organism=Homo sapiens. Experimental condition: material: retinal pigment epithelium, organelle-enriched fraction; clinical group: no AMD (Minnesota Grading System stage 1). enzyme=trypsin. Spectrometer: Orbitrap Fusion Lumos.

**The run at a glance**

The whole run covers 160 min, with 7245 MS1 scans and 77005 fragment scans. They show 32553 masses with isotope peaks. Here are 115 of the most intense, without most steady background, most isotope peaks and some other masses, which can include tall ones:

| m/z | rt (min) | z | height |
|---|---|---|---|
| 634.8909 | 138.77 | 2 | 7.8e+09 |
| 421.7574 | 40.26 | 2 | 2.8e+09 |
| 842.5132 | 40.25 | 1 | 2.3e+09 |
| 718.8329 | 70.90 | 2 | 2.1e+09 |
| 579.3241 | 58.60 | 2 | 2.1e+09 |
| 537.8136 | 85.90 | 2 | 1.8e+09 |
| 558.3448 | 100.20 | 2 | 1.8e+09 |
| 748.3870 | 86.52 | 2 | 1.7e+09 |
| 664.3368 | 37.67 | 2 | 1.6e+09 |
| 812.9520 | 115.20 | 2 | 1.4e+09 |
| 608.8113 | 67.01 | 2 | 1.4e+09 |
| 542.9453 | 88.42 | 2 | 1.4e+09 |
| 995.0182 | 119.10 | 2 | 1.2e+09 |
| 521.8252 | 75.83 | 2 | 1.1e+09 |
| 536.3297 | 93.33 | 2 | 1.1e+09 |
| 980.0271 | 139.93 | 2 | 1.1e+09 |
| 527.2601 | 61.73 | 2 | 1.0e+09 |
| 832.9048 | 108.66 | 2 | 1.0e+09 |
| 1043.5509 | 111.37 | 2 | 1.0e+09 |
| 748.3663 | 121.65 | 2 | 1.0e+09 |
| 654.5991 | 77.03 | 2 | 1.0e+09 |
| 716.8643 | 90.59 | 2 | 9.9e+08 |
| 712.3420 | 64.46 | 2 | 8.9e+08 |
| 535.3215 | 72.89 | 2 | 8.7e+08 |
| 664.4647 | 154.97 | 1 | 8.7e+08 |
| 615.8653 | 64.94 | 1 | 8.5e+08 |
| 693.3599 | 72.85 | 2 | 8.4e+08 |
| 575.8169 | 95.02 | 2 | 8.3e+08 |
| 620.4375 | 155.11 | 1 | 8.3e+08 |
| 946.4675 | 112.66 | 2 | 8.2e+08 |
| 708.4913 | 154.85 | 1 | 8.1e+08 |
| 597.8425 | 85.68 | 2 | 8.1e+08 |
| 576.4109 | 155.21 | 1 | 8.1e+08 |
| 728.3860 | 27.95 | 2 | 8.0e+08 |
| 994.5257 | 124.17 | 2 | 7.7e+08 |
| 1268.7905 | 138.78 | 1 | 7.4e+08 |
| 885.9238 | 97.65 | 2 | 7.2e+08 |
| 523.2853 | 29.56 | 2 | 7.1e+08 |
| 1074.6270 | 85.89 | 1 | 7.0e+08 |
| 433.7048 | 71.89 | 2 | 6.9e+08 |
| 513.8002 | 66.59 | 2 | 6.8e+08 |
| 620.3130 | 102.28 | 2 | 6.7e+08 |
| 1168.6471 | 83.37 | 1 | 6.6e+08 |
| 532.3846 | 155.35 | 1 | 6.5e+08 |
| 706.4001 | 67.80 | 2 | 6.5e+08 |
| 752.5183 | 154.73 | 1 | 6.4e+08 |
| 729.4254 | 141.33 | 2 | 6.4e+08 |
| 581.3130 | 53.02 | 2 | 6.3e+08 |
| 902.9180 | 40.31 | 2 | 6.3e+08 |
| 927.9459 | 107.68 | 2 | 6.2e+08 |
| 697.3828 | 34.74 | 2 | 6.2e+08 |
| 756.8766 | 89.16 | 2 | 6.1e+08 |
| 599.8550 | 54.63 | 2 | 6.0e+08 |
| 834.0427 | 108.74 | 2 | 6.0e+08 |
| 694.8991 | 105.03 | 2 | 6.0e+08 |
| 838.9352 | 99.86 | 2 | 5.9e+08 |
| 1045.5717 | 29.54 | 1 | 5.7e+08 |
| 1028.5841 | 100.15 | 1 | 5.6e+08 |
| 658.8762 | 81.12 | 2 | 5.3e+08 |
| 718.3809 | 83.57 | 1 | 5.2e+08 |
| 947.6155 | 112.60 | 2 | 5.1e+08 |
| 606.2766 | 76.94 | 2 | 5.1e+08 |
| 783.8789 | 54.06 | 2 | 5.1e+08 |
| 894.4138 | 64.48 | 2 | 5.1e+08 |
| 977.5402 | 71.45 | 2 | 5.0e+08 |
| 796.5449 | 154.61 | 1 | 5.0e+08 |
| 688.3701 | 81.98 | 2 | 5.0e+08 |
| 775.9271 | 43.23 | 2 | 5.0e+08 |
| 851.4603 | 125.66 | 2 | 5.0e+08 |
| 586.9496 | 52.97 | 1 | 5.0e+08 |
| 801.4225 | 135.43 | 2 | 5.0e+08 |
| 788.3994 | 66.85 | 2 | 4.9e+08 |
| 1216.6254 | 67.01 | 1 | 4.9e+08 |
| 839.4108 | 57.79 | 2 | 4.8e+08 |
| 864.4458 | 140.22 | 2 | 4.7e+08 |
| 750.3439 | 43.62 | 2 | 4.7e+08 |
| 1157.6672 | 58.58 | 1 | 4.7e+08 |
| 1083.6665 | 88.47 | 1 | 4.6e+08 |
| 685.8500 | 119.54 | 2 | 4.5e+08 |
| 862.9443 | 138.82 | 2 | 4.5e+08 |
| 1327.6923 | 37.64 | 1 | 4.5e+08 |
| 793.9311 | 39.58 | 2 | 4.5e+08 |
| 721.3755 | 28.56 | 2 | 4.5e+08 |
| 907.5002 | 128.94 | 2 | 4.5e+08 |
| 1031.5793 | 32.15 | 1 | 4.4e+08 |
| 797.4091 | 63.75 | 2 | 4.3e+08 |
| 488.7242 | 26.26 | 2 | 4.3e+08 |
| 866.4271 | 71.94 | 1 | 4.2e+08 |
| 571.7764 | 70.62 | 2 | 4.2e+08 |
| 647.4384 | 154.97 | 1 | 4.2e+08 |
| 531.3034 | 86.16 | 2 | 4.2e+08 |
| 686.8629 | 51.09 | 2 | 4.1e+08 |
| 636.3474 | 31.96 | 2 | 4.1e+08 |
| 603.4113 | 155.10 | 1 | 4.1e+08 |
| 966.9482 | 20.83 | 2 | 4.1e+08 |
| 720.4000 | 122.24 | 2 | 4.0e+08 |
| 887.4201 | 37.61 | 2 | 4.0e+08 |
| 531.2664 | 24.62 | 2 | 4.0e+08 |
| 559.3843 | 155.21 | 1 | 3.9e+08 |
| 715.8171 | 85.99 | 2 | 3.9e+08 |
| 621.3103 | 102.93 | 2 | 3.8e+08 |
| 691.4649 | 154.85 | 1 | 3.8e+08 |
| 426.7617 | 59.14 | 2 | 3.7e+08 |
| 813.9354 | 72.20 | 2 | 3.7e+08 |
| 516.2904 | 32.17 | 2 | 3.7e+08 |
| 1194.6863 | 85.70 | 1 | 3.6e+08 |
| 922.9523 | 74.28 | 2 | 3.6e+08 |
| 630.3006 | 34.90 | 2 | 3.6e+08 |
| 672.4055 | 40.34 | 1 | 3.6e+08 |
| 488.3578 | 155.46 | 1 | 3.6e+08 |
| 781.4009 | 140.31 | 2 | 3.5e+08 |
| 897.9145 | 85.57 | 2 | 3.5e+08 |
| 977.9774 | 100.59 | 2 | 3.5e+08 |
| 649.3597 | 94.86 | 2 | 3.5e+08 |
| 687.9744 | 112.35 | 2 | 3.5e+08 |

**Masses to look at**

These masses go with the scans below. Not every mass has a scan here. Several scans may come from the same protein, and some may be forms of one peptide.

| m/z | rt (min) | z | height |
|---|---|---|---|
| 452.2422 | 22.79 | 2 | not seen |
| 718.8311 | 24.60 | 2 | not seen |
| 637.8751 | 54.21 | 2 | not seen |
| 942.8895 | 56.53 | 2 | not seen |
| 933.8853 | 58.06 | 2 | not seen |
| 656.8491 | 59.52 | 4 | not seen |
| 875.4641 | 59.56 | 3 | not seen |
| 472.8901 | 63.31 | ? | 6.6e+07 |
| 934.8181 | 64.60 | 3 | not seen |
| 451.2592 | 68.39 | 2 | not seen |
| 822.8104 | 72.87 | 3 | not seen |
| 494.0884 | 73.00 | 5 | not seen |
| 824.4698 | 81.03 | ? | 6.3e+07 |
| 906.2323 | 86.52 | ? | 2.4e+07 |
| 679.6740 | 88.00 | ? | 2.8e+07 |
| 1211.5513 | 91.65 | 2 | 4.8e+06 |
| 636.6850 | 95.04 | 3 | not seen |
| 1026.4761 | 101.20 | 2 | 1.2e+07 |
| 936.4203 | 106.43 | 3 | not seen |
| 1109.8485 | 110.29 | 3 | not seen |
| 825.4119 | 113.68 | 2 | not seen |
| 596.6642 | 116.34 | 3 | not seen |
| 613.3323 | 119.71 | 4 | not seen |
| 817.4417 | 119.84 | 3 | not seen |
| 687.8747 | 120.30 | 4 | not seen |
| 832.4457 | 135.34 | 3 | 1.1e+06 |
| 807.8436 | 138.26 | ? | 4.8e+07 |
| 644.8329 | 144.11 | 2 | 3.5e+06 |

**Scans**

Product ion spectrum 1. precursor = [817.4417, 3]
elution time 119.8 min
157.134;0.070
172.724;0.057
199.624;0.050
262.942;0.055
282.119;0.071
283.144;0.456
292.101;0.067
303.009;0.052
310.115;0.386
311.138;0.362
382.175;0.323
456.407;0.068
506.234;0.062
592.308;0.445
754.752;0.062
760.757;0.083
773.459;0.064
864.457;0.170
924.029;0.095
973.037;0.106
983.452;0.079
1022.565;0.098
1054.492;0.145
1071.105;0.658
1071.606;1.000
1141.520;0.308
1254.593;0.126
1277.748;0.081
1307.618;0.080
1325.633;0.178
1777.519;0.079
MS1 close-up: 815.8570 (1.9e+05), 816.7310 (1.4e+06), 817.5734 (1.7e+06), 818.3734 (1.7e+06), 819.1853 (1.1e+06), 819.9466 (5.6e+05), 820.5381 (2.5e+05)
Matched peaks: y8 = 864.457 | y18^2 = 973.037 | y19^2 +V = 1022.565 | y20^2 +P = 1071.105 | b3 +DGH = 310.115 | b5 +PV = 506.234 | b3-18 = 292.101 | a3 = 282.119 | y20^2 iso1 = 1071.606
Likeliest peptide: DGHPVVVNILIGRTDFRDGSIAV
Confidence in the match: 0.60
Runners-up: none of these (0.40)
From: 2-hydroxyacyl-CoA lyase 2 (ILVBL, A1L0T0), if the peptide is right

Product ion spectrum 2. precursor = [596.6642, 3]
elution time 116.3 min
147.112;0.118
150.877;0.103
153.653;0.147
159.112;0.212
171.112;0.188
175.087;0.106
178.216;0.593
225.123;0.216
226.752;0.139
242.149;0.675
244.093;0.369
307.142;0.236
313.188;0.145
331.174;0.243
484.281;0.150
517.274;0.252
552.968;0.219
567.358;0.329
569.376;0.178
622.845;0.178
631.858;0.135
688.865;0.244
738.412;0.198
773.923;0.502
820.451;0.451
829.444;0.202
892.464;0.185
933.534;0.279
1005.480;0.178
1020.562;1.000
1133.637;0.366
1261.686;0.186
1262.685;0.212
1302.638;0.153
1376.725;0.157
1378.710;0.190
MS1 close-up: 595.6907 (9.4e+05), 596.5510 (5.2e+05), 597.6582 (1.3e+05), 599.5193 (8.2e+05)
Matched peaks: y1 +K = 147.112 | y2 +C[Carbamidomethyl] = 307.142 | y4 +PL = 517.274 | y6 +FR = 820.451 | y7 +L = 933.534 | y8 +S = 1020.562 | y9 +L = 1133.637 | y10 +Q = 1261.686 | y11 +D = 1376.725 | y11^2 = 688.865 | y12^2 +V = 738.412 | y13^2 +A = 773.923 | b2 +LQ = 242.149 | b3 +A = 313.188 | y10-17^2 = 622.845 | y14-17^2 = 829.444 | b2-17 = 225.123 | internal AV = 171.112 | internal DQ = 244.093 | y10 iso1 = 1262.685
Likeliest peptide: LQAVDQLSLFRPLC[Carbamidomethyl]K
Confidence in the match: 0.99
From: 2-hydroxyacyl-CoA lyase 2 (ILVBL, A1L0T0)

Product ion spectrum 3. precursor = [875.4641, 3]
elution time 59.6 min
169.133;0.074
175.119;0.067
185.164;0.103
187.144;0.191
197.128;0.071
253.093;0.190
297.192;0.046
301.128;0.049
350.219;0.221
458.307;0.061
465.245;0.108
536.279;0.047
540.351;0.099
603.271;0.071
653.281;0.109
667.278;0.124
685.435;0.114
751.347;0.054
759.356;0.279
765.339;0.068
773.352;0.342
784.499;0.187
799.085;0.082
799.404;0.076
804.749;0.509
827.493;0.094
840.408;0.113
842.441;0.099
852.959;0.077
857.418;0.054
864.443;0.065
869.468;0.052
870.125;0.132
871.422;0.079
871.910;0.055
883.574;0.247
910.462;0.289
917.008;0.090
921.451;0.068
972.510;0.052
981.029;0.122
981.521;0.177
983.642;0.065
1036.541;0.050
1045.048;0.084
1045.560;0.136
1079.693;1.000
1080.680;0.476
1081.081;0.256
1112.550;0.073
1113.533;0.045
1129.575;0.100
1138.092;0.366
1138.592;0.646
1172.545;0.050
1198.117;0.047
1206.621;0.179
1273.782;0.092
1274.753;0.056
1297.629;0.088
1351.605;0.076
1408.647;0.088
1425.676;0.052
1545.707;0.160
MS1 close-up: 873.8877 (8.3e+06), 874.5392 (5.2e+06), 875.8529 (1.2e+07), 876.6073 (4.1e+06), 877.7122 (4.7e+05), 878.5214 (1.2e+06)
Matched peaks: y1 +R = 175.119 | y4 +LIG = 458.307 | y6 +NI = 685.435 | y7 +V = 784.499 | y8 +V = 883.574 | y10 +PV = 1079.693 | y10^2 = 540.351 | y12 +GH = 1273.782 | y15^2 +C[Carbamidomethyl]RD = 852.959 | y16^2 +Q = 917.008 | y17^2 +Q = 981.029 | y18^2 +Q = 1045.048 | y20^2 +DA = 1138.092 | y21^2 +H = 1206.621 | y21^3 = 804.749 | y22^3 +L = 842.441 | b3 +VLH = 350.219 | b4 +D = 465.245 | b5 +A = 536.279 | b11 = 1351.605 | b12 +G = 1408.647 | b13 +H = 1545.707 | b13^2 = 773.352 | b15^2 +PV = 871.422 | y17-17^2 = 972.510 | y18-17^2 = 1036.541 | y20-17^2 = 1129.575 | y21-17^2 = 1198.117 | a2 = 185.164 | prec-18^3 = 869.468 | internal PV-28 = 169.133 | internal PV = 197.128 | internal HD = 253.093 | y20^2 iso1 = 1138.592
Likeliest peptide: VLHDAQQQC[Carbamidomethyl]RDGHPVVVNILIGR
Confidence in the match: 0.99
From: 2-hydroxyacyl-CoA lyase 2 (ILVBL, A1L0T0)

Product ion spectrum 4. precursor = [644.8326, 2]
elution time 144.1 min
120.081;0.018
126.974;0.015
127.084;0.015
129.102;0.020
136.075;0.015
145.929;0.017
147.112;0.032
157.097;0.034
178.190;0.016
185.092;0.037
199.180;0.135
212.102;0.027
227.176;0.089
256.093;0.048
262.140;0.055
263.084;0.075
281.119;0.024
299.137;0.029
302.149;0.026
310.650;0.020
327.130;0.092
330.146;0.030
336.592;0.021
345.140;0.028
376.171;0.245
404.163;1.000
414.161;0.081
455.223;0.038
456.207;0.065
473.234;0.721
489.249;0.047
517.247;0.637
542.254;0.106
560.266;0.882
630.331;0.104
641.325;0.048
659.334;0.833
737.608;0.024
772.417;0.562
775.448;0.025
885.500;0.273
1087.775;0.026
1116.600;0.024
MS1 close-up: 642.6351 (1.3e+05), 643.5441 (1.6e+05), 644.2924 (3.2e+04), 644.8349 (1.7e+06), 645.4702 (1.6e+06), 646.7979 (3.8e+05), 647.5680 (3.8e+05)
Matched peaks: y1 +K = 147.112 | y2 +D = 262.140 | y4 +PN = 473.234 | y5 +S = 560.266 | y6 +V = 659.334 | y7 +L = 772.417 | y8 +L = 885.500 | b3 +C[Pyro-carbamidomethyl]FI = 404.163 | b4 +L = 517.247 | b5 +L = 630.331 | y1-18 = 129.102 | y4-18 = 455.223 | y4-17 = 456.207 | y5-18 = 542.254 | y6-18 = 641.325 | a2 = 263.084 | a3 = 376.171 | a4 = 489.249 | internal SP-28 = 157.097 | internal SP = 185.092 | internal IL-28 = 199.180 | internal PN = 212.102 | internal IL = 227.176 | internal PND = 327.130 | internal SPND = 414.161 | F immonium = 120.081
Likeliest peptide: C[Pyro-carbamidomethyl]FILLVSPNDK
Confidence in the match: 0.70
Runners-up: none of these (0.30)
From: Zinc transporter ZIP12 (SLC39A12, Q504Y0), if the peptide is right

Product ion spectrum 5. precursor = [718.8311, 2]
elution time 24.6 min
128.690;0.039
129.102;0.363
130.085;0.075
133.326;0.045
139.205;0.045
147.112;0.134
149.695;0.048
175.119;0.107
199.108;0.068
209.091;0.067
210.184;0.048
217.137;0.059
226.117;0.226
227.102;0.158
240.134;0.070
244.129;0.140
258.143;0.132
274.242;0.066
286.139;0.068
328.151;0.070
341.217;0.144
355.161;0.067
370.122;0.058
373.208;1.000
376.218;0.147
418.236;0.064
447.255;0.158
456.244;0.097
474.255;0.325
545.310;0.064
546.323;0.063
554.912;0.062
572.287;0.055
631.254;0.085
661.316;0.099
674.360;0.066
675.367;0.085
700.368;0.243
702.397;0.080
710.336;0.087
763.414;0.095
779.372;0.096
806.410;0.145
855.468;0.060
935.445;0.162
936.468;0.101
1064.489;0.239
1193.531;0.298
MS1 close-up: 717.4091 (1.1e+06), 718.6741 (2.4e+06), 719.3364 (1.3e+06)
Matched peaks: y1 +K = 147.112 | y3 +TQ = 376.218 | y4 +A = 447.255 | y5 +V = 546.323 | y6 +E = 675.367 | y7 +M = 806.410 | y8 +E = 935.445 | y9 +E = 1064.489 | y10 +E = 1193.531 | y11^2 +K = 661.316 | b2 +DK = 244.129 | b5 +EEE = 631.254 | y1-18 = 129.102 | y1-17 = 130.085 | y2-17 = 258.143 | b2-18 = 226.117 | b2-17 = 227.102 | b3-18 = 355.161
Likeliest peptide: DKEEEMEVATQK
Confidence in the match: 0.99
From: Serine/threonine-protein kinase MRCK beta (CDC42BPB, Q9Y5S2)

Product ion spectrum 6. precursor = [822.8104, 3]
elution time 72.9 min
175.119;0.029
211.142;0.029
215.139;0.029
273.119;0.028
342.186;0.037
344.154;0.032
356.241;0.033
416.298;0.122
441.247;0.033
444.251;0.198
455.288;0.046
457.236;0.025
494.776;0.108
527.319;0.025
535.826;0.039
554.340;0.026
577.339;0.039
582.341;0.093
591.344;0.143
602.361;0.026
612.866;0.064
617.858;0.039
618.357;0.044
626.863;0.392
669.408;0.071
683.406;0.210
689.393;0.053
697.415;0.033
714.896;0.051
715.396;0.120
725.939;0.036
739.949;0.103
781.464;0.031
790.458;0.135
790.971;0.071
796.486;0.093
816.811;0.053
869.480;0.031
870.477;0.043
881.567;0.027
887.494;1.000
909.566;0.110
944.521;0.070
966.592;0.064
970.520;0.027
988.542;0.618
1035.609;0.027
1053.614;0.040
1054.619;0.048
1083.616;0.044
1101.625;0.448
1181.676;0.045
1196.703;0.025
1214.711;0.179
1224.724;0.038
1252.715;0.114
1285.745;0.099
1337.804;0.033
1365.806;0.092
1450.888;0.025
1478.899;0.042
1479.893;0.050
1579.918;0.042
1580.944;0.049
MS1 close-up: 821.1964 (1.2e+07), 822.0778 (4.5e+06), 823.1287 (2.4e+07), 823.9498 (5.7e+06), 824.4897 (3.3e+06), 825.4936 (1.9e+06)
Matched peaks: y1 +R = 175.119 | y3 +KL = 416.298 | y5 +AD = 602.361 | y6 +S = 689.393 | y8 +PT = 887.494 | y8^2 = 444.251 | y9 +T = 988.542 | y9^2 = 494.776 | y10 +L = 1101.625 | y11 +L = 1214.711 | y12 +A = 1285.745 | b3 +AKR = 356.241 | b6 +PLM = 697.415 | b7 +V = 796.486 | b8 +L = 909.566 | b8^2 = 455.288 | b9 +G = 966.592 | b10 +S = 1053.614 | b10^2 = 527.319 | b11 +Q = 1181.676 | b11^2 = 591.344 | b12 +A = 1252.715 | b12^2 = 626.863 | b13 +L = 1365.806 | b13^2 = 683.406 | b14 +L = 1478.899 | b14^2 = 739.949 | y8-18 = 869.480 | y8-17 = 870.477 | y10-18 = 1083.616 | y11-18 = 1196.703 | b10-18 = 1035.609 | b11-18^2 = 582.341 | b12-18^2 = 617.858 | b12-17^2 = 618.357 | b15-18^2 = 781.464 | a12 = 1224.724 | a13 = 1337.804 | a14 = 1450.888 | prec-18^3 = 816.811 | internal PL = 211.142 | internal LT = 215.139 | internal GSQ = 273.119 | internal PLM = 342.186 | internal GSQA = 344.154 | internal PLMVL = 554.340 | b10 iso1 = 1054.619 | b14 iso1 = 1479.893
Likeliest peptide: AKRPLMVLGSQALLTPTSADKLR
Confidence in the match: 0.99
From: 2-hydroxyacyl-CoA lyase 2 (ILVBL, A1L0T0)

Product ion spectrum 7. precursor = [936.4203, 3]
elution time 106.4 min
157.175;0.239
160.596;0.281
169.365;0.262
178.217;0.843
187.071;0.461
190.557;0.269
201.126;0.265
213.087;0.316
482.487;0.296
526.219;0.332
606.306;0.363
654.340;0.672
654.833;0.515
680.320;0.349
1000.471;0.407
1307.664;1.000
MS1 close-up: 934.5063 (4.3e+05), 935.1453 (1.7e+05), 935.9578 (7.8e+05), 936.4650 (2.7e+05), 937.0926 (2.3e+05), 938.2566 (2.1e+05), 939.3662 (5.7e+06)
Matched peaks: y9 = 1000.471 | y12 +PPL = 1307.664 | y12^2 = 654.340 | b5 = 526.219
Likeliest peptide: [Gln->pyro-Glu]-QDLGEEETEETQQPPLGGEEPTWPK
Confidence in the match: 0.60
Runners-up: none of these (0.40)
From: Mitochondrial inner membrane m-AAA protease component paraplegin (SPG7, Q9UQ90), if the peptide is right

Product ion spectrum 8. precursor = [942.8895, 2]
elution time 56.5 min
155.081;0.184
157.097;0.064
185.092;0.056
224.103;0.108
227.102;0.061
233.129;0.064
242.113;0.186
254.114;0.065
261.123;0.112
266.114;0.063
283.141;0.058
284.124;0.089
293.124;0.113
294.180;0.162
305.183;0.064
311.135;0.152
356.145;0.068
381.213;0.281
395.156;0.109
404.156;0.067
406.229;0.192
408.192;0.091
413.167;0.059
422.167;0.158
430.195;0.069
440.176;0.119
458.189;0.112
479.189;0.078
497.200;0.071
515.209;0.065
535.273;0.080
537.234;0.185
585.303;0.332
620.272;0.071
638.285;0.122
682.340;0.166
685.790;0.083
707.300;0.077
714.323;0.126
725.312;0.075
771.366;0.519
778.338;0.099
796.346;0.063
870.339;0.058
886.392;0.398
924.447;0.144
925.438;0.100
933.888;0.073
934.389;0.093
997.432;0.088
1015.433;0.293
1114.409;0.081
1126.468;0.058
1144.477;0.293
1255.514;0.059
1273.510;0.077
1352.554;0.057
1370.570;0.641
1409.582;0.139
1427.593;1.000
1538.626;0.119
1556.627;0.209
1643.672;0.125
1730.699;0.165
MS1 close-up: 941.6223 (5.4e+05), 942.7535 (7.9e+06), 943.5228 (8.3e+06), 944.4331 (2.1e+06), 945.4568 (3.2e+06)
Matched peaks: y2 +FK = 294.180 | y3 +S = 381.213 | y5 +GF = 585.303 | y7 +GE = 771.366 | y8 +D = 886.392 | y9 +E = 1015.433 | y10 +E = 1144.477 | y11 +E = 1273.510 | y12 +P = 1370.570 | y12^2 = 685.790 | y13 +G = 1427.593 | y14 +E = 1556.627 | y15 +S = 1643.672 | y16 +S = 1730.699 | b2 +GP = 155.081 | b3 +S = 242.113 | b5 +SE = 458.189 | b6 +G = 515.209 | b9 +PEE = 870.339 | b11 +ED = 1114.409 | y9-18 = 997.432 | y10-18 = 1126.468 | y11-18 = 1255.514 | y12-18 = 1352.554 | y13-18 = 1409.582 | y14-18 = 1538.626 | b3-18 = 224.103 | b4-18 = 311.135 | b5-18 = 440.176 | b6-18 = 497.200 | a5 = 430.195 | prec-18^2 = 933.888 | internal PS-28 = 157.097 | internal PS = 185.092 | internal PE = 227.102 | internal EGP-18 = 266.114 | internal EGP = 284.124 | internal PEE = 356.145 | internal EGPE = 413.167 | prec-18^2 iso1 = 934.389
Likeliest peptide: GPSSEGPEEEDGEGFSFK
Confidence in the match: 0.99
From: Matrix-remodeling-associated protein 7 (MXRA7, P84157)

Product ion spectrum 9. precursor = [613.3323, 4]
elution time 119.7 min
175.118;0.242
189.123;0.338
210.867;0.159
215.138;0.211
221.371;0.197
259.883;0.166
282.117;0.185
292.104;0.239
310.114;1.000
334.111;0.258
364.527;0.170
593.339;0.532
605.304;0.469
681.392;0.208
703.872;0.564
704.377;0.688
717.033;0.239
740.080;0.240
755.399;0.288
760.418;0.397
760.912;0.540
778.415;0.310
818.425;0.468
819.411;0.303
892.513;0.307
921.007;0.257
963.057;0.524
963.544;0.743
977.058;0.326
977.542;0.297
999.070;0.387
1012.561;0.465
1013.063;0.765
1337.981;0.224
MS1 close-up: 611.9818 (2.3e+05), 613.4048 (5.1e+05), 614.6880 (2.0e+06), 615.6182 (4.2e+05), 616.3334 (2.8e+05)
Matched peaks: y2 +AV = 189.123 | y13^2 = 703.872 | y14^2 +L = 760.418 | b3 +DGH = 310.114 | b6 +PVV = 605.304 | b7 +V = 704.377 | b8 +N = 818.425 | b20^3 = 717.033 | b22^3 +IA = 778.415 | b3-18 = 292.104 | a3 = 282.117
Likeliest peptide: DGHPVVVNILIGRTDFRDGSIAV
Confidence in the match: 0.90
From: 2-hydroxyacyl-CoA lyase 2 (ILVBL, A1L0T0)

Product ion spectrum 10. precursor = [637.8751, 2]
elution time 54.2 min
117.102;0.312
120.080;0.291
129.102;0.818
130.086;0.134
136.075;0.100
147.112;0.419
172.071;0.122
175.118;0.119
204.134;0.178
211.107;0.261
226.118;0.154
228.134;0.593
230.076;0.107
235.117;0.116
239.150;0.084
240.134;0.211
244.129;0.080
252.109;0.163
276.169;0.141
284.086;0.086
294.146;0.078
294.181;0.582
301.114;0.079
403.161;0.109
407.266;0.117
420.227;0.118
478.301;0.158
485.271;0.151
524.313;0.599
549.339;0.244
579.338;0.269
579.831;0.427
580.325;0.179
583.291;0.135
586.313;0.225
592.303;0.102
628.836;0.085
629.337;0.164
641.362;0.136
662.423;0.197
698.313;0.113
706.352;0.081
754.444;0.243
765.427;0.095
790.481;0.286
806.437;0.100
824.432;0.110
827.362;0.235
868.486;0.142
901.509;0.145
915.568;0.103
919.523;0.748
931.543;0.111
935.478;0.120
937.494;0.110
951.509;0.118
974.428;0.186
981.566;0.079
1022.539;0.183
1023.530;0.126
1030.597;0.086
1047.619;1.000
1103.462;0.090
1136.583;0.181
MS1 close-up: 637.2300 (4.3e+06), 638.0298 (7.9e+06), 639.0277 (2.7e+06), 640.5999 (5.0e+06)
Matched peaks: y1 +K = 147.112 | y2 +F = 294.181 | y3 +I = 407.266 | y4 +A = 478.301 | y5 +A = 549.339 | y6 +L = 662.423 | y7 +Q = 790.481 | y8 +E = 919.523 | y9 +K = 1047.619 | y9^2 = 524.313 | b2 +VQ = 228.134 | b4 +KE = 485.271 | b8 = 868.486 | b9 +I = 981.566 | y1-18 = 129.102 | y1-17 = 130.086 | y2-18 = 276.169 | y8-18 = 901.509 | y9-17 = 1030.597 | y10-18^2 = 579.338 | y10-17^2 = 579.831 | b2-17 = 211.107 | F immonium = 120.080
Likeliest peptide: VQKEQLAAIFK
Confidence in the match: 0.99
From: Matrix-remodeling-associated protein 7 (MXRA7, P84157)

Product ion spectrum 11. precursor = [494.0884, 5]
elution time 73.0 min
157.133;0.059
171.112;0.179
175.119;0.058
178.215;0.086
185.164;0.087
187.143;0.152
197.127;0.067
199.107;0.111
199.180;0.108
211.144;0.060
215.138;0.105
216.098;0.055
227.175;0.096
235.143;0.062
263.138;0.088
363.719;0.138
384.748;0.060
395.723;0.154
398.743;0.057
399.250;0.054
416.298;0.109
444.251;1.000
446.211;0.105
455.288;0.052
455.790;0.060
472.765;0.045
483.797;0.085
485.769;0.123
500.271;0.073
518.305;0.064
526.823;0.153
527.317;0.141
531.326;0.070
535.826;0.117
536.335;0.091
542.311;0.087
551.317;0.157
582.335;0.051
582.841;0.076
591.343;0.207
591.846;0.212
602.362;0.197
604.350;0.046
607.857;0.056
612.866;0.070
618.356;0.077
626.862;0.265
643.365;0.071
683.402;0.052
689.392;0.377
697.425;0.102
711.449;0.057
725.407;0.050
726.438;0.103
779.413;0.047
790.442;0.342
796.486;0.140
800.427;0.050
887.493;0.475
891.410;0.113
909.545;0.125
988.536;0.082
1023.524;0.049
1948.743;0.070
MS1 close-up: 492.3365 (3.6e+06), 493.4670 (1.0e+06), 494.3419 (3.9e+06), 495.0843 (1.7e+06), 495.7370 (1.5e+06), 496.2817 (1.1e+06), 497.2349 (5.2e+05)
Same neutral mass as scan 6, at another charge and at about the same time. Recurring here: that scan's b13^2, y1, y3, y5, y6, y8, y8^2 and y9.
Matched peaks: y1 +R = 175.119 | y3 +KL = 416.298 | y4 +D = 531.326 | y5 +A = 602.362 | y6 +S = 689.392 | y7 +T = 790.442 | y7^2 = 395.723 | y8 +P = 887.493 | y8^2 = 444.251 | y9 +T = 988.536 | y10^2 +L = 551.317 | y11^2 +L = 607.857 | b6 = 697.425 | b7 +V = 796.486 | b7^2 = 398.743 | b8^2 +L = 455.288 | b9^2 +G = 483.797 | b10^2 +S = 527.317 | b11^2 +Q = 591.343 | b12^2 +A = 626.862 | b13^2 +L = 683.402 | y9-18^2 = 485.769 | y10-18^2 = 542.311 | b10-18^2 = 518.305 | b11-18^2 = 582.335 | b12-17^2 = 618.356 | internal LG = 171.112 | internal LT-28 = 187.143 | internal LT-18 = 197.127 | internal TP = 199.107 | internal LL-28 = 199.180 | internal PL = 211.144 | internal LT = 215.138 | internal SQ = 216.098 | internal LL = 227.175 | b8^2 iso1 = 455.790 | b11^2 iso1 = 591.846
Likeliest peptide: AKRPLMVLGSQALLTPTSADKLR
Confidence in the match: 0.99
From: 2-hydroxyacyl-CoA lyase 2 (ILVBL, A1L0T0)

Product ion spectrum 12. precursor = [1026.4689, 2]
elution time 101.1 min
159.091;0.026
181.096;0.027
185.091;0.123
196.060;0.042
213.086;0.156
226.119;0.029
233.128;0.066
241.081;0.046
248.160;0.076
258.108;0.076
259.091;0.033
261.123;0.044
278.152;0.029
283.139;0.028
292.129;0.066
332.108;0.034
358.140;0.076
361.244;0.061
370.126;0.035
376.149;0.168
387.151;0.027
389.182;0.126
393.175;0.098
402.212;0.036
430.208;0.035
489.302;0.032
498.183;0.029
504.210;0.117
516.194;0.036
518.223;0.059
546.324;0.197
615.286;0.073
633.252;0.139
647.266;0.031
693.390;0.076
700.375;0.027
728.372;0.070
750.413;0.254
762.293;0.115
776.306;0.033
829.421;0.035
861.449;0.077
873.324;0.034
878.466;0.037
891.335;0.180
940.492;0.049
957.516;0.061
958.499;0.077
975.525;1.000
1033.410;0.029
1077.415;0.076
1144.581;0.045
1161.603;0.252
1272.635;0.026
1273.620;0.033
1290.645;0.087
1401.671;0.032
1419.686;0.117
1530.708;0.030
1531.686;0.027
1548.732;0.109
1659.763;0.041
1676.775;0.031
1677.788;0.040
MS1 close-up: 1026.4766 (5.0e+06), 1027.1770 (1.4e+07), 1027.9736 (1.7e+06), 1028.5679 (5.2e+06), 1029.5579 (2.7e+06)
Matched peaks: y2 +TK = 248.160 | y3 +L = 361.244 | y4 +Q = 489.302 | y5 +G = 546.324 | y6 +F = 693.390 | y7 +G = 750.413 | y8 +Q = 878.466 | y9 +P = 975.525 | y10 +W = 1161.603 | y11 +E = 1290.645 | y12 +E = 1419.686 | y13 +E = 1548.732 | y14 +Q = 1676.775 | b2 +DP = 213.086 | b3 +Y = 376.149 | b4 +Q = 504.210 | b5 +E = 633.252 | b6 +E = 762.293 | b7 +E = 891.335 | b8 +W = 1077.415 | y8-17 = 861.449 | y9-18 = 957.516 | y9-17 = 958.499 | y10-17 = 1144.581 | y11-18 = 1272.635 | y11-17 = 1273.620 | y12-18 = 1401.671 | y13-18 = 1530.708 | y14-17 = 1659.763 | b3-18 = 358.140 | b7-18 = 873.324 | a2 = 185.091 | internal PQ = 226.119 | internal PY-28 = 233.128 | internal EE-18 = 241.081 | internal QE = 258.108 | internal EE = 259.091 | internal PY = 261.123 | internal PQG = 283.139 | internal YQ = 292.129 | internal QEE = 387.151 | internal PYQ = 389.182 | internal PQGF = 430.208 | internal QEEE = 516.194 | internal PYQE = 518.223 | internal PQGFGQ = 615.286 | internal PYQEE = 647.266 | internal PYQEEE = 776.306 | W immonium = 159.091 | y14 iso1 = 1677.788
Likeliest peptide: DPYQEEEWPQGFGQLTK
Confidence in the match: 0.99
From: Lysosomal acid phosphatase (ACP2, P11117)

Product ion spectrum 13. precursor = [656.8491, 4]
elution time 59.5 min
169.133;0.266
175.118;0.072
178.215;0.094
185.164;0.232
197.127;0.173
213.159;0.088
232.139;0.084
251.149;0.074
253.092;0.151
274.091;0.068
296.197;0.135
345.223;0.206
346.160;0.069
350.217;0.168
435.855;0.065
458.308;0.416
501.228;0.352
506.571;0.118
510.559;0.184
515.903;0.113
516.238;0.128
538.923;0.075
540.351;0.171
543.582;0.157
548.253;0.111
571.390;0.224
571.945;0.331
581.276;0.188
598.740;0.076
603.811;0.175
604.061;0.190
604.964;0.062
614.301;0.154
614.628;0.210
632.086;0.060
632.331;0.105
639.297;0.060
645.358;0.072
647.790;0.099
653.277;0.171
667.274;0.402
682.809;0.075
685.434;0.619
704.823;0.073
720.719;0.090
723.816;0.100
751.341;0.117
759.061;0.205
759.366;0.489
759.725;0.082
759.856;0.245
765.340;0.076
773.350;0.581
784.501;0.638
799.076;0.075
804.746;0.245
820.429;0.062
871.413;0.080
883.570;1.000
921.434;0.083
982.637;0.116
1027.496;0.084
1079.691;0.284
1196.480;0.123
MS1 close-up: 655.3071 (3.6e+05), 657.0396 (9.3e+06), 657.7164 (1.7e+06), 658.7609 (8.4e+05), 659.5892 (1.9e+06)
Same neutral mass as scan 3, at another charge and at about the same time. Shared peaks include that scan's y1, y4, y6, y7, y8, y10, y10^2 and y21^3.
Matched peaks: y1 +R = 175.118 | y2 +G = 232.139 | y3 +I = 345.223 | y4 +L = 458.308 | y5 +I = 571.390 | y6 +N = 685.434 | y7 +V = 784.501 | y8 +V = 883.570 | y9 +V = 982.637 | y10 +P = 1079.691 | y10^2 = 540.351 | y19^3 = 720.719 | y20^3 +D = 759.061 | y21^3 +H = 804.746 | y21^4 = 603.811 | y22^4 +L = 632.086 | b2 +VL = 213.159 | b3 +H = 350.217 | b12^2 = 704.823 | b13^2 +H = 773.350 | b13^3 = 515.903 | b14^3 +P = 548.253 | b15^2 +V = 871.413 | b15^3 = 581.276 | b16^3 +V = 614.301 | b18^2 +VN = 1027.496 | a2 = 185.164 | internal PV-28 = 169.133 | internal PV = 197.127 | internal LH = 251.149 | internal HD = 253.092 | internal PVV = 296.197 | b13^3 iso1 = 516.238 | y21^4 iso1 = 604.061
Likeliest peptide: VLHDAQQQC[Carbamidomethyl]RDGHPVVVNILIGR
Confidence in the match: 0.99
From: 2-hydroxyacyl-CoA lyase 2 (ILVBL, A1L0T0)

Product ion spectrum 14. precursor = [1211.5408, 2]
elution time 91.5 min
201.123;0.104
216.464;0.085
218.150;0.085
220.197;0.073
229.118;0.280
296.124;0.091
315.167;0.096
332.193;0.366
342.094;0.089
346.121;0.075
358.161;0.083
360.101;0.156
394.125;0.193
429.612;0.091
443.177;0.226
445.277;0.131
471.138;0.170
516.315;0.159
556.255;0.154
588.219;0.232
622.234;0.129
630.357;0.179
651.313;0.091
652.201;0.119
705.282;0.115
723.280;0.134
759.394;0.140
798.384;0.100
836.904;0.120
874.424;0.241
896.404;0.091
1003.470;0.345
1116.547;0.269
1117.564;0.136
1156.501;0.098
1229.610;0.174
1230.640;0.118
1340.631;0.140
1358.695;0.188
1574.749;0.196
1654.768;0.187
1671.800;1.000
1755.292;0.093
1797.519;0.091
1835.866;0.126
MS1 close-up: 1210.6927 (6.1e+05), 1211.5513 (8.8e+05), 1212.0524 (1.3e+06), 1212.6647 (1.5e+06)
Matched peaks: y2 +AK = 218.150 | y3 +N = 332.193 | y4 +I = 445.277 | y5 +A = 516.315 | y6 +N = 630.357 | y7 +E = 759.394 | y8 +D = 874.424 | y9 +E = 1003.470 | y10 +L = 1116.547 | y12 +EL = 1358.695 | y14 +SE = 1574.749 | y15 +P = 1671.800 | b2 +VE = 229.118 | b3 +E = 358.161 | b5 +DD = 588.219 | y3-17 = 315.167 | y15-17 = 1654.768 | a2 = 201.123 | internal EDD-18 = 342.094 | internal EDD = 360.101 | internal DDY = 394.125 | internal PSEE = 443.177
Likeliest peptide: VEEDDYPSEELLEDENAINAK
Confidence in the match: 0.99
From: Transport and Golgi organization protein 1 homolog (MIA3, Q5JRA6)

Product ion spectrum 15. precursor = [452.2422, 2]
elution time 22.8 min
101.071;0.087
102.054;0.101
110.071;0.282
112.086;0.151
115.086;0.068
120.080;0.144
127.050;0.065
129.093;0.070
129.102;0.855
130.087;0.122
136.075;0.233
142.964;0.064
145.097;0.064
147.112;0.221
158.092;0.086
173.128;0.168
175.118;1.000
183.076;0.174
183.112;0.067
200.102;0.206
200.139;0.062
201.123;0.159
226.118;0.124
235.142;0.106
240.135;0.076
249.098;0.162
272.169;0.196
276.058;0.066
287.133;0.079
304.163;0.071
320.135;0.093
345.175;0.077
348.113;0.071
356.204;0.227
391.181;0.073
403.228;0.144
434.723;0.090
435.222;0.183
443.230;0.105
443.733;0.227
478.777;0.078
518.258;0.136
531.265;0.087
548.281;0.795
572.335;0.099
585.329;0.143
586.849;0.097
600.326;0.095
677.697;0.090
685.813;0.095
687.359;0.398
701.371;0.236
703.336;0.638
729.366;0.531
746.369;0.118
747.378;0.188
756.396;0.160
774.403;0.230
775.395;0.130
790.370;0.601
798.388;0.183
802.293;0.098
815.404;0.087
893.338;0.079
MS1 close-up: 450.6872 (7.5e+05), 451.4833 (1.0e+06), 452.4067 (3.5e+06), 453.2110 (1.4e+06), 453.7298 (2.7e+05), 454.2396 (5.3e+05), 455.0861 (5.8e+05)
Matched peaks: y1 +R = 175.118 | y2 +E = 304.163 | y4 +PF = 548.281 | b2 +AQ = 200.102 | b3 +R = 356.204 | b5 +PF = 600.326 | b6 +E = 729.366 | y1-17 = 158.092 | y2-17 = 287.133 | y5-17 = 687.359 | y6-17 = 815.404 | b2-17 = 183.076 | a6 = 701.371 | prec-17^2 = 443.733 | Q immonium = 101.071 | E immonium = 102.054 | R-17 immonium = 112.086 | F immonium = 120.080
Likeliest peptide: AQRPFER
Confidence in the match: 0.90
From: Transport and Golgi organization protein 1 homolog (MIA3, Q5JRA6)

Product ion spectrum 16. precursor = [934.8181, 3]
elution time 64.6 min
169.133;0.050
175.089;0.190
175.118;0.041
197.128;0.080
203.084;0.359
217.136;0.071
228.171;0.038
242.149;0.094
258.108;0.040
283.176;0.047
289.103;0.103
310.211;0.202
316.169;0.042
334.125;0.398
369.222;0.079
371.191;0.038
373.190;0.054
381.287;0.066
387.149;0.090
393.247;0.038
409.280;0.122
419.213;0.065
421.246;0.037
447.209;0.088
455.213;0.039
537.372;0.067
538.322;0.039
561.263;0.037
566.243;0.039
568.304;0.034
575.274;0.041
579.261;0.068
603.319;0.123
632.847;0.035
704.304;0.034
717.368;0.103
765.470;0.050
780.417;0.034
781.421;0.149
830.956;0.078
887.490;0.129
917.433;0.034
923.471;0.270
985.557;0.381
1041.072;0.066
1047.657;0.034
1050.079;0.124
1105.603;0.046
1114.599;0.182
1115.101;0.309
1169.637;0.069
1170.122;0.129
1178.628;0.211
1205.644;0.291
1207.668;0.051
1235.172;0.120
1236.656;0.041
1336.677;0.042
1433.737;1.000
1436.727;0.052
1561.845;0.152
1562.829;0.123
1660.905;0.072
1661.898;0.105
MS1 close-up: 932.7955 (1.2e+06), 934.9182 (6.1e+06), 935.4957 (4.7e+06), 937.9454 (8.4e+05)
Matched peaks: y1 +R = 175.118 | y3 +PP = 369.222 | y8 = 923.471 | y11 +PGK = 1205.644 | y11^2 = 603.319 | y12 +M = 1336.677 | y13 +P = 1433.737 | y13^2 = 717.368 | y14 +K = 1561.845 | y14^2 = 781.421 | y15 +V = 1660.905 | y15^2 = 830.956 | y16^2 +I = 887.490 | y18^2 +PV = 985.557 | y19^2 +E = 1050.079 | y20^2 +E = 1114.599 | y21^2 +Q = 1178.628 | y22^2 +L = 1235.172 | b2 +MA = 203.084 | b3 +M = 334.125 | b4 +L = 447.209 | b5 +Q = 575.274 | b6 +E = 704.304 | y19-18^2 = 1041.072 | y20-18^2 = 1105.603 | y21-18^2 = 1169.637 | y21-17^2 = 1170.122 | a2 = 175.089 | a4 = 419.213 | internal PV-28 = 169.133 | internal PV = 197.128 | internal VK = 228.171 | internal LQ = 242.149 | internal QE = 258.108 | internal PGK = 283.176 | internal PVI = 310.211 | internal AML = 316.169 | internal LQE = 371.191 | internal MLQ = 373.190 | internal QEE = 387.149 | internal PVIV = 409.280 | internal EEPV = 455.213 | y20^2 iso1 = 1115.101 | y15 iso1 = 1661.898
Likeliest peptide: MAMLQEEPVIVKPMPGKPNTQNPPR
Confidence in the match: 0.99
From: Transport and Golgi organization protein 1 homolog (MIA3, Q5JRA6)

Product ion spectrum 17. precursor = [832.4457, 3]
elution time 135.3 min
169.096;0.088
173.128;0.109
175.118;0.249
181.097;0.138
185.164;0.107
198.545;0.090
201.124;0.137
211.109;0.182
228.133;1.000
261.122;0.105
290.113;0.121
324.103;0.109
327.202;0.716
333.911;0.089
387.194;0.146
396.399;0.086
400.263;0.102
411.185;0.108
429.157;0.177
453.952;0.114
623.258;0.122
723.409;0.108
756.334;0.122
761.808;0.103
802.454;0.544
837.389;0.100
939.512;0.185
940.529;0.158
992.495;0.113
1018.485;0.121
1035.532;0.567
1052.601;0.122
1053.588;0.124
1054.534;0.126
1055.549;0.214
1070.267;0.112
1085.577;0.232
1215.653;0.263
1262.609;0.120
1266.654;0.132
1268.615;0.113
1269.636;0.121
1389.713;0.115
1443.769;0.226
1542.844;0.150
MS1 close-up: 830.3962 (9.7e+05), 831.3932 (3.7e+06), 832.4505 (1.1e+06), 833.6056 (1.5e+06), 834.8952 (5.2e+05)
Matched peaks: y1 +R = 175.118 | y8 = 802.454 | y9 +H = 939.512 | y10 +L = 1052.601 | y11 +Y = 1215.653 | y13 +EV = 1443.769 | y14 +V = 1542.844 | y19^2 = 1035.532 | b2 +VQ = 228.133 | b3 +V = 327.202 | b2-17 = 211.109 | b8-17 = 837.389 | internal PESD = 429.157
Likeliest peptide: VQVVPESDVVEVYLHPGAVVFGR
Confidence in the match: 0.90
From: Mitochondrial inner membrane m-AAA protease component paraplegin (SPG7, Q9UQ90)

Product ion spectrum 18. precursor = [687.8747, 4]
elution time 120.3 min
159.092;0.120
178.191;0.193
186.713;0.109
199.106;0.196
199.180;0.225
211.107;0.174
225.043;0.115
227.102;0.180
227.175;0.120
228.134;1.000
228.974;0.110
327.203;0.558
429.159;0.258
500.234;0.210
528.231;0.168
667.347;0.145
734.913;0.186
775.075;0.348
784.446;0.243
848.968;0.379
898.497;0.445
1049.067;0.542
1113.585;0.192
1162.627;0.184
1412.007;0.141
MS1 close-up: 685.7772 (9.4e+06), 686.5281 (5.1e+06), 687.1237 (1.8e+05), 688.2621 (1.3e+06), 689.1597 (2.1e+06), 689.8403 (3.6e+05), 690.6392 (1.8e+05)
Matched peaks: y13^2 = 734.913 | y14^2 +V = 784.446 | y15^2 +E = 848.968 | y16^2 +V = 898.497 | y19^2 +SDV = 1049.067 | y20^2 +E = 1113.585 | y21^3 +P = 775.075 | b2 +VQ = 228.134 | b3 +V = 327.203 | b2-17 = 211.107 | internal PE-28 = 199.106 | internal PE = 227.102 | internal PESD = 429.159 | internal PESDV = 528.231
Likeliest peptide: VQVVPESDVVEVYLHPGAVVFGRPR
Confidence in the match: 0.90
From: Mitochondrial inner membrane m-AAA protease component paraplegin (SPG7, Q9UQ90)

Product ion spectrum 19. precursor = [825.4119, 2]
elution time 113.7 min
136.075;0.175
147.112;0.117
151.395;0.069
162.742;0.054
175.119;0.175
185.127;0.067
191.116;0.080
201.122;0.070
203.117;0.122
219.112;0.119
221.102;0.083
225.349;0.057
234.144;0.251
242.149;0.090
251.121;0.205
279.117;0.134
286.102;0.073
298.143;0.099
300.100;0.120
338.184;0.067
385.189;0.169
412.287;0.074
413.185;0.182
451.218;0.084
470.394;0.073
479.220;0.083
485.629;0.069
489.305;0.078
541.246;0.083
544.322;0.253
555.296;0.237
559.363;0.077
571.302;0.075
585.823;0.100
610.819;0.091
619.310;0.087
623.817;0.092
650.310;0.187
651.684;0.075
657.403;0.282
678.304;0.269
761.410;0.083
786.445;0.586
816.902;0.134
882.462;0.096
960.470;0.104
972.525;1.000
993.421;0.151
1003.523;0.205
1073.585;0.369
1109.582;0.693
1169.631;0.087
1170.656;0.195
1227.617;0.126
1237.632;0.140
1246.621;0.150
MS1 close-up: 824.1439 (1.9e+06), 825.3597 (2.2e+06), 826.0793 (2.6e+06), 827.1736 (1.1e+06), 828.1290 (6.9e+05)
Matched peaks: y1 +R = 175.119 | y5 = 544.322 | y6 +L = 657.403 | y7 +E = 786.445 | y8 +W = 972.525 | y9 +H = 1109.582 | y9^2 = 555.296 | y10 +Q = 1237.632 | b3 +[Glu->pyro-Glu]-EGM = 300.100 | b4 +L = 413.185 | b5 +Q = 541.246 | b6 +H = 678.304 | b8 +WE = 993.421 | y10-17^2 = 610.819 | a4 = 385.189 | a6 = 650.310 | prec-17^2 = 816.902 | internal AL = 185.127 | internal LQ = 242.149
Likeliest peptide: [Glu->pyro-Glu]-EGMLQHWELGQALR
Confidence in the match: 0.70
Runners-up: none of these (0.30)
From: Lysosomal acid phosphatase (ACP2, P11117), if the peptide is right

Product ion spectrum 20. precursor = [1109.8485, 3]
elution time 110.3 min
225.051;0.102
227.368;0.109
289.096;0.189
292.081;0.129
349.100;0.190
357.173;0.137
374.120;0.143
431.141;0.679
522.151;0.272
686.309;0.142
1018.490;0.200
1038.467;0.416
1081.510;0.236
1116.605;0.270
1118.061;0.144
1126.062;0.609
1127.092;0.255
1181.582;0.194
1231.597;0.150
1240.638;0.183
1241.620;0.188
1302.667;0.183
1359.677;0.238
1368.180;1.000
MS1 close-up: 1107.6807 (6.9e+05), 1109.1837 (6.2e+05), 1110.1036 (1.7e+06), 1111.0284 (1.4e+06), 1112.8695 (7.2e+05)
Matched peaks: y9 = 1116.605 | y11 +AD = 1302.667 | y20^2 = 1126.062 | y22^2 +TQ = 1240.638 | y25^2 +PSA = 1368.180 | b4 = 522.151 | y21-17^2 = 1181.582 | y22-18^2 = 1231.597 | y25-17^2 = 1359.677 | internal C[Carbamidomethyl]GA = 289.096 | internal MC[Carbamidomethyl] = 292.081 | internal MC[Carbamidomethyl]G = 349.100
Likeliest peptide: [Acetyl]-MMC[Carbamidomethyl]GAPSATQPATAETQHIADQVRSQLEEK
Confidence in the match: 0.60
Runners-up: none of these (0.40)
From: Cystatin-B (CSTB, P04080), if the peptide is right

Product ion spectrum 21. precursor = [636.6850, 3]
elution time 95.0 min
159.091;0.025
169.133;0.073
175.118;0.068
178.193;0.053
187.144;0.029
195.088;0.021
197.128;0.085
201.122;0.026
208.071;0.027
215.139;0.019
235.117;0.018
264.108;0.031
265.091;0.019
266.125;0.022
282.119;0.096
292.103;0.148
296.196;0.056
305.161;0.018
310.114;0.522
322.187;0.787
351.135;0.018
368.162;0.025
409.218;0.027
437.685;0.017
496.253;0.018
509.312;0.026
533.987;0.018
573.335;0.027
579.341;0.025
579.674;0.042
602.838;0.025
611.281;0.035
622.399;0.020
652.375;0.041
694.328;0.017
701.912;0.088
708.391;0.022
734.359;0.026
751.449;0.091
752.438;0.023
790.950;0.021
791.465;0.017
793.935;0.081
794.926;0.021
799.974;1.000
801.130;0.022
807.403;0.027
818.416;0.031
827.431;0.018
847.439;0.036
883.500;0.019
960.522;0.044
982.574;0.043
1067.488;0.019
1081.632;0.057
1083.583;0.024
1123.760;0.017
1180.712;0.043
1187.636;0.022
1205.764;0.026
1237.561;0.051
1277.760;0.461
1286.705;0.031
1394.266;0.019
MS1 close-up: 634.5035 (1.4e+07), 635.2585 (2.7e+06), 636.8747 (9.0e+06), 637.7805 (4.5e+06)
Matched peaks: y1 +R = 175.118 | y2 +F = 322.187 | y10^2 = 602.838 | y11^2 +V = 652.375 | y12^2 +V = 701.912 | y13^2 +V = 751.449 | y14^2 +P = 799.974 | b3 +DGH = 310.114 | b8 = 818.416 | b11^2 +ILI = 579.341 | b15^2 = 793.935 | y2-17 = 305.161 | y6-17 = 734.359 | y7-17 = 847.439 | y8-17 = 960.522 | y10-17 = 1187.636 | y11-17 = 1286.705 | y14-17^2 = 791.465 | b3-18 = 292.103 | a3 = 282.119 | internal PV-28 = 169.133 | internal GH = 195.088 | internal PV = 197.128 | internal HP = 235.117 | internal PVV = 296.196
Likeliest peptide: DGHPVVVNILIGRTDFR
Confidence in the match: 0.99
From: 2-hydroxyacyl-CoA lyase 2 (ILVBL, A1L0T0)

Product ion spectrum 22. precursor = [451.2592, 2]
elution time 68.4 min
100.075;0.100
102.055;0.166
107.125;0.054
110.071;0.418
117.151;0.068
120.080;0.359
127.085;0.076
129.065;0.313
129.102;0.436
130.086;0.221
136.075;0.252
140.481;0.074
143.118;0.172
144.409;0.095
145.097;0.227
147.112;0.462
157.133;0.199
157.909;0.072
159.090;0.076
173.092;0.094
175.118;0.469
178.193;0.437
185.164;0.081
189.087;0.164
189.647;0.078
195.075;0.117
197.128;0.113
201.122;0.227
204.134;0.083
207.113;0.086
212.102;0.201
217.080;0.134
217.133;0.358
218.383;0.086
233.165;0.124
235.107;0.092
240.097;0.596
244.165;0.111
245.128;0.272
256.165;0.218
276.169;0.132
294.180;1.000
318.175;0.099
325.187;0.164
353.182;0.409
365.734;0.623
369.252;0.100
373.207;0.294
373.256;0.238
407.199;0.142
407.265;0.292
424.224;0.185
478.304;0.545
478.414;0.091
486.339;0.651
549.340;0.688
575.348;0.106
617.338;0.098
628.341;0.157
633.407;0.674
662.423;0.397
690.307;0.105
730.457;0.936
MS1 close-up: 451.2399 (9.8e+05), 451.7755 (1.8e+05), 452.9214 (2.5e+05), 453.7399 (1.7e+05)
Against scan 10, the neutral mass is about 373.23 Da lighter. The peaks in common include that scan's y1, y2, y3, y4, y5 and y6.
Matched peaks: y1 +K = 147.112 | y2 +F = 294.180 | y3 +I = 407.265 | y4 +A = 478.304 | y5 +A = 549.340 | y6 +L = 662.423 | b2 +[Glu->pyro-Glu]-EQ = 240.097 | b3 +L = 353.182 | b4 +A = 424.224 | y1-18 = 129.102 | y1-17 = 130.086 | y2-18 = 276.169 | b4-17 = 407.199 | a2 = 212.102 | a3 = 325.187 | internal LAA = 256.165 | internal LAAI = 369.252 | E immonium = 102.055 | F immonium = 120.080
Likeliest peptide: [Glu->pyro-Glu]-EQLAAIFK
Confidence in the match: 0.75
Runners-up: none of these (0.25)
From: Matrix-remodeling-associated protein 7 (MXRA7, P84157), if the peptide is right

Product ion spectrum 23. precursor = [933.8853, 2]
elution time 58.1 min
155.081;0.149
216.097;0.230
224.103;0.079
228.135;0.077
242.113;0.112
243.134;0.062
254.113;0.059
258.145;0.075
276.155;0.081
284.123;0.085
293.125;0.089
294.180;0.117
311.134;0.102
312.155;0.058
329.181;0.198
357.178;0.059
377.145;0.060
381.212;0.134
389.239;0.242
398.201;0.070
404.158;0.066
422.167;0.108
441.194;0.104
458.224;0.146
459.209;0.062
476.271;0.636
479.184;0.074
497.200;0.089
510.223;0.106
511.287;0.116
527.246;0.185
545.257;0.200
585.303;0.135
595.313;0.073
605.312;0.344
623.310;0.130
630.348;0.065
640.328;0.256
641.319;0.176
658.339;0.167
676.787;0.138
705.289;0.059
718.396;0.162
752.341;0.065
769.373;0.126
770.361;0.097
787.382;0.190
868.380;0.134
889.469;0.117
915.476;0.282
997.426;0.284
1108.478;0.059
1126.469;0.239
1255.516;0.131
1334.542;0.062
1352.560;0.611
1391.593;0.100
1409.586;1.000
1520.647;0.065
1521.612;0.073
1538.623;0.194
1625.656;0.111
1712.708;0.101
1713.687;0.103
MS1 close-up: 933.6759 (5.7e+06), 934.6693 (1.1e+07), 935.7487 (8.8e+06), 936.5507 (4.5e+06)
Relative to scan 8, this peptide measures about 18.01 Da lighter. Recurring here: scan 8's b2, b3, y2, y3 and y5. Shifted by that mass: that scan's y8 to 868.380, y9 to 997.426, y10 to 1126.469, y11 to 1255.516, y12 to 1352.560.
Matched peaks: y2 +FK = 294.180 | y3 +S = 381.212 | y5 +GF = 585.303 | y8 +D[Dehydrated]GE = 868.380 | y9 +E = 997.426 | y10 +E = 1126.469 | y11 +E = 1255.516 | y12 +P = 1352.560 | y12^2 = 676.787 | y13 +G = 1409.586 | y13^2 = 705.289 | y14 +E = 1538.623 | y15 +S = 1625.656 | y16 +S = 1712.708 | b2 +GP = 155.081 | b3 +S = 242.113 | y12-18 = 1334.542 | y14-17 = 1521.612 | b3-18 = 224.103 | b4-18 = 311.134 | b6-18 = 497.200 | internal EGP = 284.123
Likeliest peptide: GPSSEGPEEED[Dehydrated]GEGFSFK
Confidence in the match: 0.75
Runners-up: GPSSEGPEEEDGE[Dehydrated]GFSFK (0.10); none of these (0.15)
The doubt is over which residue is modified.
From: Matrix-remodeling-associated protein 7 (MXRA7, P84157)

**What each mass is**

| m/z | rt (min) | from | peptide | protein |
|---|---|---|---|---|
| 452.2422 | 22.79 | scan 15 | AQRPFER | MIA3 |
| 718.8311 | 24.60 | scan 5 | DKEEEMEVATQK | CDC42BPB |
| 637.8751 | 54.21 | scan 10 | VQKEQLAAIFK | MXRA7 |
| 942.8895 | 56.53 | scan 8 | GPSSEGPEEEDGEGFSFK | MXRA7 |
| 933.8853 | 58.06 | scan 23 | GPSSEGPEEED[Dehydrated]GEGFSFK (site uncertain) | MXRA7 |
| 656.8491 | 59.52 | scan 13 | VLHDAQQQC[Carbamidomethyl]RDGHPVVVNILIGR | ILVBL |
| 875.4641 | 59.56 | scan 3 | VLHDAQQQC[Carbamidomethyl]RDGHPVVVNILIGR | ILVBL |
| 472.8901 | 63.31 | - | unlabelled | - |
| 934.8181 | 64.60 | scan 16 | MAMLQEEPVIVKPMPGKPNTQNPPR | MIA3 |
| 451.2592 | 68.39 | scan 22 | [Glu->pyro-Glu]-EQLAAIFK (uncertain) | MXRA7, if the peptide is right |
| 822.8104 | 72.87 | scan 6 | AKRPLMVLGSQALLTPTSADKLR | ILVBL |
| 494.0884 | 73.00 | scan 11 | AKRPLMVLGSQALLTPTSADKLR | ILVBL |
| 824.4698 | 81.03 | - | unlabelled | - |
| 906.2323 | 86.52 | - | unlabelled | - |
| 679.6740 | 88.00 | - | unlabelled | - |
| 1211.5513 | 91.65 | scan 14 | VEEDDYPSEELLEDENAINAK | MIA3 |
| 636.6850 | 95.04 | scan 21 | DGHPVVVNILIGRTDFR | ILVBL |
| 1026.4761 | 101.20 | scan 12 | DPYQEEEWPQGFGQLTK | ACP2 |
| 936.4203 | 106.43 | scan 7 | [Gln->pyro-Glu]-QDLGEEETEETQQPPLGGEEPTWPK (uncertain) | SPG7, if the peptide is right |
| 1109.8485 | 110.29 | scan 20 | [Acetyl]-MMC[Carbamidomethyl]GAPSATQPATAETQHIADQVRSQLEEK (uncertain) | CSTB, if the peptide is right |
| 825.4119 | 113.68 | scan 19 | [Glu->pyro-Glu]-EGMLQHWELGQALR (uncertain) | ACP2, if the peptide is right |
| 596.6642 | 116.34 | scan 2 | LQAVDQLSLFRPLC[Carbamidomethyl]K | ILVBL |
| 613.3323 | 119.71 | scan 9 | DGHPVVVNILIGRTDFRDGSIAV | ILVBL |
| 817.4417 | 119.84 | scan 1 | DGHPVVVNILIGRTDFRDGSIAV (uncertain) | ILVBL, if the peptide is right |
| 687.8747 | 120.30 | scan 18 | VQVVPESDVVEVYLHPGAVVFGRPR | SPG7 |
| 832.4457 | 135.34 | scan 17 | VQVVPESDVVEVYLHPGAVVFGR | SPG7 |
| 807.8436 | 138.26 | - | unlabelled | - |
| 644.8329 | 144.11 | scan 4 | C[Pyro-carbamidomethyl]FILLVSPNDK (uncertain) | SLC39A12, if the peptide is right |

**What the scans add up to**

- Scans 2, 3, 6, 9, 11, 13 and 21: 5 peptides of 2-hydroxyacyl-CoA lyase 2 (ILVBL, A1L0T0). These scans cover residues 160-174, 283-305 and 600-632 of its 632 residues. Scan 1 may belong here too.
- Scans 8, 10 and 23: 2 peptides of Matrix-remodeling-associated protein 7 (MXRA7, P84157). These scans cover residues 125-142 and 168-178 of its 204 residues. Scan 22 may belong here too.
- Scans 14, 15 and 16: 3 peptides of Transport and Golgi organization protein 1 homolog (MIA3, Q5JRA6). These scans cover residues 720-740, 821-827 and 1633-1657 of its 1907 residues.
- Scans 17 and 18: 2 peptides of Mitochondrial inner membrane m-AAA protease component paraplegin (SPG7, Q9UQ90). These scans cover residues 183-207 of its 795 residues. Scan 7 may belong here too.